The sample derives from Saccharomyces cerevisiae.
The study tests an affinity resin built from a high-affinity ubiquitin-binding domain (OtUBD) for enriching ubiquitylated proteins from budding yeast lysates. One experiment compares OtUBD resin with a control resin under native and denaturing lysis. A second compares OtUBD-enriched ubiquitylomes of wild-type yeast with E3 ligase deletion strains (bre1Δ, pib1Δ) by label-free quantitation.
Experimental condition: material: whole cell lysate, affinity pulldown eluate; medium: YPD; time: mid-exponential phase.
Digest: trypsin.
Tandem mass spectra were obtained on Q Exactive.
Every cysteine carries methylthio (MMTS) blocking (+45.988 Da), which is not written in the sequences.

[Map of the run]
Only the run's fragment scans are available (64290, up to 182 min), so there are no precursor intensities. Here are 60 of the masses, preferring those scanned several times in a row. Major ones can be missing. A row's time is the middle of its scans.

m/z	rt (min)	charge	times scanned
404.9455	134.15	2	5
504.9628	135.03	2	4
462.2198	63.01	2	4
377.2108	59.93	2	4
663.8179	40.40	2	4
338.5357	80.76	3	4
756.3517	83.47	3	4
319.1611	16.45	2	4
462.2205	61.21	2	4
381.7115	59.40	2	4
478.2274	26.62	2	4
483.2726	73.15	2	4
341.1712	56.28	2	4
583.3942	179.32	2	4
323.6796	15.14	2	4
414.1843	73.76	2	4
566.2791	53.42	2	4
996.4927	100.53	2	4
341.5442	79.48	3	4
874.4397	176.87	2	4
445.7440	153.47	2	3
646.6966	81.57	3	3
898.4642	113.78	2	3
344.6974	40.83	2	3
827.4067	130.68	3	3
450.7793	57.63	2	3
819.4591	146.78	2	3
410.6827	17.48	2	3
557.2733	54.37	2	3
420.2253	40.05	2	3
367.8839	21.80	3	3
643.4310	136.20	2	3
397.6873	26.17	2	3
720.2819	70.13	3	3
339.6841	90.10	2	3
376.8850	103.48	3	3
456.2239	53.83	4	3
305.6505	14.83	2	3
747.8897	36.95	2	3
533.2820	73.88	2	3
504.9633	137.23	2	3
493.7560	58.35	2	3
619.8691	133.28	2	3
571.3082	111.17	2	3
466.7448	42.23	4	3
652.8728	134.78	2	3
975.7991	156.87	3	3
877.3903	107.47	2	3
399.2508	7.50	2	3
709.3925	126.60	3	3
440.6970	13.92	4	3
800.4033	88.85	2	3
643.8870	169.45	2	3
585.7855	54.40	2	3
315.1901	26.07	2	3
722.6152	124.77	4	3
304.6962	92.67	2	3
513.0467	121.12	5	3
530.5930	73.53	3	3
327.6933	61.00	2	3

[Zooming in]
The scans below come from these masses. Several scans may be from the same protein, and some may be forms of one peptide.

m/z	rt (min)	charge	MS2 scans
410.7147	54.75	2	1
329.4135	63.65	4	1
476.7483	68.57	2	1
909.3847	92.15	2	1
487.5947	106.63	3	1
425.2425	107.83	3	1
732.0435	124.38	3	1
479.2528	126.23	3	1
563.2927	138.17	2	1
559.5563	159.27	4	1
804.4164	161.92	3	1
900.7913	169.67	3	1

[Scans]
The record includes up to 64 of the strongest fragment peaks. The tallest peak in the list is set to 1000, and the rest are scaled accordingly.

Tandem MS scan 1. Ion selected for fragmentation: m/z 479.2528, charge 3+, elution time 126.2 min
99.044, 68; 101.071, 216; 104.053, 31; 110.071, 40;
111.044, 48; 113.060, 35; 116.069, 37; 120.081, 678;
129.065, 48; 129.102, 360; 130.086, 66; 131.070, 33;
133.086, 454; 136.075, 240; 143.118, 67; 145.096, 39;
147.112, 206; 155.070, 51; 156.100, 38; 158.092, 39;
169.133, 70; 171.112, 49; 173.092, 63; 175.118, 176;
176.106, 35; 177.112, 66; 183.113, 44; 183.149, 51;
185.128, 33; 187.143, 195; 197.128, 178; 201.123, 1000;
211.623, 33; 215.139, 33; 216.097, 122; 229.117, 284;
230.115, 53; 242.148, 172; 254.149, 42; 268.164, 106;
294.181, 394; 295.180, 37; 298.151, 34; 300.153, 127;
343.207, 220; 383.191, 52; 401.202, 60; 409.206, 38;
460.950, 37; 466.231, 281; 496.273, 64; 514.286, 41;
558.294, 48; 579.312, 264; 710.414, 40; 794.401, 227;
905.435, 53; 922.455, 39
What each peak is: 201.123 a(2), 120.081 immonium F, 294.181 y(2), 129.102 y(1)-H2O, 229.117 b(2), 466.231 y(4), 579.312 y(5), 794.401 y(7), 101.071 immonium Q, 147.112 y(1), 187.143 internal TL-CO, 197.128 internal TL-H2O, 242.148 internal LQ, 300.153 b(3), 216.097 internal QS, 143.118 internal IG-CO, 130.086 y(1)-NH3, 496.273 b(5)-H2O, 173.092 internal AT, 401.202 b(4), 905.435 y(8)-NH3, 383.191 b(4)-H2O, 171.112 internal IG, 514.286 b(5), 922.455 y(8), 145.096 internal AT-CO, 409.206 y(3), 185.128 internal LA, 215.139 internal TL
Peptide matches: {"DLATLQSQIGDFK": "99%"}
Protein: N-terminal acetyltransferase A complex subunit NAT1 (NAT1, P12945)

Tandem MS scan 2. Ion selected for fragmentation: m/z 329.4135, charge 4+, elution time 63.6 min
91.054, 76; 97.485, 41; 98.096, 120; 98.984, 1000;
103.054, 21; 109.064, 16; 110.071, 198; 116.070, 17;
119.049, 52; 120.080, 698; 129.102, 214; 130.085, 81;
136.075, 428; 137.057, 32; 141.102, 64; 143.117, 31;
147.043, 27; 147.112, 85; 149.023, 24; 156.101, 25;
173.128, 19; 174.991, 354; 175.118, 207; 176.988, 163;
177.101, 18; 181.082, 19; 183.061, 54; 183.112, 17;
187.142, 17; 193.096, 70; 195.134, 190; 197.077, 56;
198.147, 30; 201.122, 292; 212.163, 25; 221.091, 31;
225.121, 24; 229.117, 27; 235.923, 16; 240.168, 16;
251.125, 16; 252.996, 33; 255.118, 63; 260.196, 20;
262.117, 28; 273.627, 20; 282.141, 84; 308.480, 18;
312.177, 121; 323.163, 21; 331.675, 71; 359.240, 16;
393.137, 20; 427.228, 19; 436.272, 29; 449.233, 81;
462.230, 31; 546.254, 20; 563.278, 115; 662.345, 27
What each peak is: 120.080 immonium F, 136.075 immonium Y, 201.122 a(2), 175.118 y(1), 110.071 immonium H, 312.177 y(2), 563.278 y(4), 282.141 y(4)^2, 449.233 y(3), 331.675 y(5)^2, 193.096 internal YG-CO, 462.230 y(8)^2, 221.091 internal YG, 262.117 internal GGF, 229.117 b(2), 662.345 y(5), 225.121 y(3)^2, 323.163 y(5)-NH3^2, 273.627 y(4)-NH3^2, 546.254 y(4)-NH3
Peptide matches: {"DIYGGFVNHHR": "99%"}
Protein: Chitin synthase 1 (CHS1, P08004)

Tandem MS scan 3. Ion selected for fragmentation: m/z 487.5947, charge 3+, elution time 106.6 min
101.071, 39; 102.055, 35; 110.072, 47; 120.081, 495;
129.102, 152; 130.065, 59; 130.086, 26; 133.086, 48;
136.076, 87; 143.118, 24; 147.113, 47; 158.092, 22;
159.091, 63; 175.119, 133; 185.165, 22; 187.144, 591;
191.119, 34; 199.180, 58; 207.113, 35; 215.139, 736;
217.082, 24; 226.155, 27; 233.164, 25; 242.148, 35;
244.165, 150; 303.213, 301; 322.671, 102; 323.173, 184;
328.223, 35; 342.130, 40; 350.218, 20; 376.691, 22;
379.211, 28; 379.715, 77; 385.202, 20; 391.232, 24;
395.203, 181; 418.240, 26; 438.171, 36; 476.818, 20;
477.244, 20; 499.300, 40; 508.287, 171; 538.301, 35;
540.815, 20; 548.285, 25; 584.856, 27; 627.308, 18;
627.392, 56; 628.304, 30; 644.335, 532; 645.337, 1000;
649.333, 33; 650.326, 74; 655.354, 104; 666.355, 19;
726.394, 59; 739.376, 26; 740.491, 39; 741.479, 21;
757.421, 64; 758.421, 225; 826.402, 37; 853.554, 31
What each peak is: 120.081 immonium F, 395.203 y(3), 508.287 y(4), 129.102 b(2)^2, 175.119 y(1), 655.354 y(5), 136.076 immonium Y, 159.091 immonium W, 726.394 y(6), 102.055 immonium E, 158.092 y(1)-NH3, 477.244 b(7)^2
Peptide matches: {"KKYWEAFLGYR": "99%"}
Protein: N-terminal acetyltransferase A complex subunit NAT1 (NAT1, P12945)
Apparently also in the isolation window: VIHGQDFQFFPK/3 at m/z 488.25, with 147.113 y(1), 244.165 y(2), 350.218 b(3), 391.232 y(3), 538.301 y(4), 650.326 b(6)

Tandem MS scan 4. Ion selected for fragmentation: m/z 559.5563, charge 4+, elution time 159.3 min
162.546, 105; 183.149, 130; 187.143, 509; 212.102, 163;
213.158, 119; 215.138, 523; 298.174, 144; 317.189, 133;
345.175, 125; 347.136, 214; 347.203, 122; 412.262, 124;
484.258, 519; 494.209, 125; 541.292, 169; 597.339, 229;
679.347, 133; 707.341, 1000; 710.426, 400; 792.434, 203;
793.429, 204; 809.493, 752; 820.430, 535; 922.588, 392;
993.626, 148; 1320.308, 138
What each peak is: 707.341 b(7), 809.493 y(7), 820.430 b(8), 484.258 y(4), 710.426 y(6), 922.588 y(8), 597.339 y(5), 347.136 internal GSMA, 793.429 y(15)^2, 792.434 a(8), 993.626 y(9), 679.347 a(7), 345.175 b(7)-H2O^2, 347.203 y(3), 213.158 internal IV
Peptide matches: {"RFGTTSGLFGSMAIVLLHATR": "90%"}
Protein: N-terminal acetyltransferase A complex subunit NAT1 (NAT1, P12945)

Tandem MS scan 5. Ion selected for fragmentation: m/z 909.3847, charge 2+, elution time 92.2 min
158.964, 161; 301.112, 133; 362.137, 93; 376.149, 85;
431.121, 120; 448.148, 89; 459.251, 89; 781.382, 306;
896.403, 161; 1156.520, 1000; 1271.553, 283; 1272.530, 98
What each peak is: 1156.520 y(9), 781.382 y(6), 1271.553 y(10), 896.403 y(7), 301.112 b(3), 431.121 b(4)-NH3, 362.137 internal M(ox)VD, 448.148 b(4), 376.149 internal EM(ox)V
Peptide matches: {"NGEM(ox)VDPYDYENSLR": "90%"}
Protein: Chitin synthase 1 (CHS1, P08004)

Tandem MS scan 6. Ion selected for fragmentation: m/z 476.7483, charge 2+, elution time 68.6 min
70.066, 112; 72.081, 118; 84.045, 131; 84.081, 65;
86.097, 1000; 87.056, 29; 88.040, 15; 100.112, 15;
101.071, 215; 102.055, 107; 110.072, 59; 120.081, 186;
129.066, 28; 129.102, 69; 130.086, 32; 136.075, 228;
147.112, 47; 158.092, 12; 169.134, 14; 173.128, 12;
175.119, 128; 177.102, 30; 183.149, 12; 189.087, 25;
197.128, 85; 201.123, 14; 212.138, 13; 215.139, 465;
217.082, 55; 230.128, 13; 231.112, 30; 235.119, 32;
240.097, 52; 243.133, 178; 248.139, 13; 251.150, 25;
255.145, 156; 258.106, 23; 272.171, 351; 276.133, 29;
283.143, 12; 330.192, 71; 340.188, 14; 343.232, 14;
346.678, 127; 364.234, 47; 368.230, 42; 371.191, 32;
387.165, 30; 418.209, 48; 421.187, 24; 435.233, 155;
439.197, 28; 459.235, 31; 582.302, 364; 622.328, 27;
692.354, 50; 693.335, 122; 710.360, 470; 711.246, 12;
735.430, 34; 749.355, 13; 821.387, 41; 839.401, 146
What each peak is: 86.097 immonium L/I, 710.360 y(5), 215.139 a(2), 582.302 y(4), 272.171 y(2), 136.075 immonium Y, 101.071 immonium Q, 120.081 immonium F, 243.133 b(2), 255.145 y(2)-NH3, 435.233 y(3), 839.401 y(6), 84.045 immonium E-H2O, 175.119 y(1), 693.335 y(5)-NH3, 70.066 immonium P, 102.055 immonium E, 240.097 internal EQ-H2O, 418.209 y(3)-NH3, 821.387 y(6)-H2O, 371.191 b(3), 276.133 internal QF, 439.197 internal QFY, 258.106 internal EQ, 248.139 internal QF-CO, 158.092 y(1)-NH3, 283.143 y(4)-NH3^2
Peptide matches: {"LEQFYPR": "99%"}
Protein: N-terminal acetyltransferase A complex subunit NAT1 (NAT1, P12945)

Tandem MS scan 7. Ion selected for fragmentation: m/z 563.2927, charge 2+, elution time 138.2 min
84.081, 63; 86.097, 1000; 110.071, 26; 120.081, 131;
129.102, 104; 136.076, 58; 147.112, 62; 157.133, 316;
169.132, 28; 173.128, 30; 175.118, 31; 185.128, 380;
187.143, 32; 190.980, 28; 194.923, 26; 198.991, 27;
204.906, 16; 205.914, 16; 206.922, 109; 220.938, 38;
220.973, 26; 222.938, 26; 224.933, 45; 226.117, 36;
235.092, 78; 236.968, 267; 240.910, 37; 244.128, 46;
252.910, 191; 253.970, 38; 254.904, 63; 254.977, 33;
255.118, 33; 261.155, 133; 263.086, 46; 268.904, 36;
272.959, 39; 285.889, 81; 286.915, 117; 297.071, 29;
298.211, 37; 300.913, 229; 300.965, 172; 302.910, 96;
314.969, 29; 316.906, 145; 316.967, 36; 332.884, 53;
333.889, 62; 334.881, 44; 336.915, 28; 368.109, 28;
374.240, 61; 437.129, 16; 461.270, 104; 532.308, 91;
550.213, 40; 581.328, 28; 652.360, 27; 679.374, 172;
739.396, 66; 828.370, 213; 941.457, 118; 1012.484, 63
What each peak is: 86.097 immonium L/I, 185.128 b(2), 157.133 a(2), 828.370 y(7), 679.374 y(6), 261.155 y(2), 120.081 immonium F, 941.457 y(8), 461.270 y(4), 129.102 y(1)-H2O, 532.308 y(5), 235.092 internal LC-CO, 1012.484 y(9), 84.081 immonium K-NH3, 147.112 y(1), 374.240 y(3), 263.086 internal LC, 244.128 y(2)-NH3, 298.211 b(3), 297.071 internal CF, 368.109 internal CFA
Peptide matches: {"LALCFASLNK": "99%"}
Protein: N-terminal acetyltransferase A complex subunit NAT1 (NAT1, P12945)

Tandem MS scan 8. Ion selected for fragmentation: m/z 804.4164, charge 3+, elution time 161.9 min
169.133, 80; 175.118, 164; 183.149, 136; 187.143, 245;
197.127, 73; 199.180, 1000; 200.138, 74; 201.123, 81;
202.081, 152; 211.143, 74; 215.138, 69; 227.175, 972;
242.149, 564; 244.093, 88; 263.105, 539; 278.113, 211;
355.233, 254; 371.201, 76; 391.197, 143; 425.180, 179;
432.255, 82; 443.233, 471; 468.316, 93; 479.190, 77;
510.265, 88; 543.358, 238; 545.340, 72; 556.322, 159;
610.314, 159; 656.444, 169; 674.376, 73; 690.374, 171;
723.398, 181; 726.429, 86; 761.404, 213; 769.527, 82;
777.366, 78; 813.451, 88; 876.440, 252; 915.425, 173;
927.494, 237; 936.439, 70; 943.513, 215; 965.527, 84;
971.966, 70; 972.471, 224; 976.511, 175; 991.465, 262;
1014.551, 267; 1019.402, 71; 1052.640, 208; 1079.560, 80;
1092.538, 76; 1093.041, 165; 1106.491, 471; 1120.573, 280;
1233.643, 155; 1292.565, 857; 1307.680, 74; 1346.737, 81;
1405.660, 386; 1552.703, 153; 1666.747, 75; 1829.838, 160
What each peak is: no ion series assigned
Peptide matches: not identified

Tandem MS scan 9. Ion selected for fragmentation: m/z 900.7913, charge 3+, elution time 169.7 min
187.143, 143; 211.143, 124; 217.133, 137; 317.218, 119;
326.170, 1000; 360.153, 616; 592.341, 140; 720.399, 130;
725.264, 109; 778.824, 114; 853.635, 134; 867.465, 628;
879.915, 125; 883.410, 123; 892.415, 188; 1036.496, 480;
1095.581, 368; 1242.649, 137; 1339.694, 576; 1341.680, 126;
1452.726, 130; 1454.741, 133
What each peak is: 326.170 internal EVP, 867.465 y(7), 360.153 internal DPF, 1339.694 y(11), 1036.496 b(9), 1095.581 y(9), 592.341 y(5), 1242.649 y(10), 1454.741 y(12), 720.399 y(6), 211.143 internal PL, 317.218 y(3)
Peptide matches: {"VLYM(ox)SPTEVPLDPFDIFQFQGLK": "90%"}
Protein: Killer toxin-resistance protein 5 (KRE5, P22023)

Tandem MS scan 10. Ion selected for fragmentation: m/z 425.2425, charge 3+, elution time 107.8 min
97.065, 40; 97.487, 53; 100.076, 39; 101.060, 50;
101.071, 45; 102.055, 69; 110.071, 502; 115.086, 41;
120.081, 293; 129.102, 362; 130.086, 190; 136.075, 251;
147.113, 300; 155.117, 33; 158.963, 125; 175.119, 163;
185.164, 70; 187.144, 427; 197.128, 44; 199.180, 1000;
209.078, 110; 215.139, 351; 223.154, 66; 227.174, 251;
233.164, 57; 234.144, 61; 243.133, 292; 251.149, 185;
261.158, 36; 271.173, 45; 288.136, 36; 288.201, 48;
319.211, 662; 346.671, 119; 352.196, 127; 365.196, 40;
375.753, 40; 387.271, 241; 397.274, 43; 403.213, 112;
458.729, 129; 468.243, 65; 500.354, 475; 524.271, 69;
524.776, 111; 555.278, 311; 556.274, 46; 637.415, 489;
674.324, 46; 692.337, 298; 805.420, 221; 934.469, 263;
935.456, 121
What each peak is: 199.180 a(2), 110.071 immonium H, 129.102 y(1)-H2O, 215.139 internal IE-CO, 555.278 y(5), 147.113 y(1), 692.337 y(6), 120.081 immonium F, 243.133 internal IE, 934.469 y(8), 227.174 b(2), 805.420 y(7), 130.086 y(1)-NH3, 251.149 internal LH, 458.729 y(8)-H2O^2, 346.671 y(6)^2, 403.213 y(7)^2, 524.271 y(9)^2, 102.055 immonium E, 223.154 internal LH-CO, 468.243 y(4), 234.144 y(2), 674.324 y(6)-H2O
Peptide matches: {"LLIELHSFSSK": "99%"}
Protein: Killer toxin-resistance protein 5 (KRE5, P22023)

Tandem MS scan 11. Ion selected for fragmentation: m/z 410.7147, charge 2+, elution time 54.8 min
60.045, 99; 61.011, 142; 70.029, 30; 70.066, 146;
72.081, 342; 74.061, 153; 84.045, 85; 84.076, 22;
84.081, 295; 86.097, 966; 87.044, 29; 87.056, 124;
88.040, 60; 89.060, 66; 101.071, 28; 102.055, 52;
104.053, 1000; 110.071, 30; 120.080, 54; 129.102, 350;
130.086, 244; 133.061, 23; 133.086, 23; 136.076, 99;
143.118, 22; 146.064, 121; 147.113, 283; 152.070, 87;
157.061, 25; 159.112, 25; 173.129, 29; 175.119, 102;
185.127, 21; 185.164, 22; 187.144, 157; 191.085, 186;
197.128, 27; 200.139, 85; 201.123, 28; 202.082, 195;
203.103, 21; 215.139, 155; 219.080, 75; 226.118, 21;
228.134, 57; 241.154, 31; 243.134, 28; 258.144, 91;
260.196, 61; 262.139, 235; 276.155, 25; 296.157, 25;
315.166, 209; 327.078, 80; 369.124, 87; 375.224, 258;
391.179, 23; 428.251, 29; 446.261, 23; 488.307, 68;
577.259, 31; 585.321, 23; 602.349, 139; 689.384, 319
What each peak is: 104.053 immonium M, 86.097 immonium L/I, 129.102 y(1)-H2O, 689.384 y(6), 84.081 immonium K-NH3, 147.113 y(1), 375.224 y(3), 130.086 y(1)-NH3, 262.139 y(2), 315.166 internal SNI, 202.082 internal SN, 191.085 a(2), 602.349 y(5), 87.056 immonium N, 60.045 immonium S, 200.139 internal NI-CO, 219.080 b(2), 488.307 y(4), 88.040 immonium D, 228.134 internal NI, 428.251 internal SNIL, 585.321 y(5)-NH3
Peptide matches: {"MSNILDK": "99%"}
Protein: Chitin synthase 1 (CHS1, P08004)

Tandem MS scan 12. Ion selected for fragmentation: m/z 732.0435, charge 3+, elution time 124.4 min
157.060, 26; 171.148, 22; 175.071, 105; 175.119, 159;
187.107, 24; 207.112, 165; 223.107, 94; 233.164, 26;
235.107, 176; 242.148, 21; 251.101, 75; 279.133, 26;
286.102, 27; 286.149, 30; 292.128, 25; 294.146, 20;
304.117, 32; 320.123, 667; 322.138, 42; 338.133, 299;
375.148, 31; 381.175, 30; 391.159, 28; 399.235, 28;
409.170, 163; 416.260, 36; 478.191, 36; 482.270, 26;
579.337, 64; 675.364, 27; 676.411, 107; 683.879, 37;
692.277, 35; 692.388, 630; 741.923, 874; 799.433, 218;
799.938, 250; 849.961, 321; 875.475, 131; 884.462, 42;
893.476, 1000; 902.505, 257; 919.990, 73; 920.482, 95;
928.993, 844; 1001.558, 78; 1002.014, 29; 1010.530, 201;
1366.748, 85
What each peak is: 893.476 y(15)^2, 741.923 y(12)^2, 928.993 y(16)^2, 320.123 b(3)-H2O, 692.388 y(11)^2, 849.961 y(14)^2, 338.133 b(3), 902.505 y(7), 799.938 y(13)^2 M+1, 799.433 y(13)^2, 1010.530 y(17)^2, 235.107 internal YA, 207.112 internal YA-CO, 409.170 b(4), 175.119 y(1), 676.411 y(5), 175.071 b(2), 920.482 y(16)-NH3^2, 223.107 internal SY-CO, 1366.748 y(11)-NH3, 251.101 internal SY, 919.990 y(16)-H2O^2, 579.337 y(9)^2, 322.138 internal SYA, 884.462 y(15)-H2O^2, 683.879 y(11)-NH3^2, 478.191 b(5)-H2O, 416.260 y(3), 375.148 internal ASTD, 381.175 a(4), 286.149 y(2)-NH3, 1002.014 y(17)-NH3^2, 399.235 y(3)-NH3, 391.159 b(4)-H2O, 157.060 b(2)-H2O, 482.270 internal VPER, 242.148 internal LQ
Peptide matches: {"SSYASTDVPERVPEFILQR": "99%"}
Protein: Chitin synthase 1 (CHS1, P08004)

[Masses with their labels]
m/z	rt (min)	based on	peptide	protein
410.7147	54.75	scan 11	MSNILDK	CHS1
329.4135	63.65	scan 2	DIYGGFVNHHR	CHS1
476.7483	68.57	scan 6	LEQFYPR	NAT1
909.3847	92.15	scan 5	NGEM(ox)VDPYDYENSLR	CHS1
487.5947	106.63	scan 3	KKYWEAFLGYR	NAT1
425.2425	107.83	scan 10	LLIELHSFSSK	KRE5
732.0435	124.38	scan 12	SSYASTDVPERVPEFILQR	CHS1
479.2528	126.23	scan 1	DLATLQSQIGDFK	NAT1
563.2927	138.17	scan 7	LALCFASLNK	NAT1
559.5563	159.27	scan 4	RFGTTSGLFGSMAIVLLHATR	NAT1
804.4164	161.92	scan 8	unassigned	-
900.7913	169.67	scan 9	VLYM(ox)SPTEVPLDPFDIFQFQGLK	KRE5

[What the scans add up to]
- Scans 1, 3, 4, 6 and 7: 5 peptides of N-terminal acetyltransferase A complex subunit NAT1 (NAT1, P12945). These scans cover residues 130-142, 149-159, 301-307, 727-736 and 740-760 of its 854 residues.
- Scans 2, 5, 11 and 12: 4 peptides of Chitin synthase 1 (CHS1, P08004). These scans cover residues 91-101, 258-272, 656-662 and 739-757 of its 1131 residues.
- Scans 9 and 10: 2 peptides of Killer toxin-resistance protein 5 (KRE5, P22023). These scans cover residues 974-984 and 1199-1221 of its 1365 residues.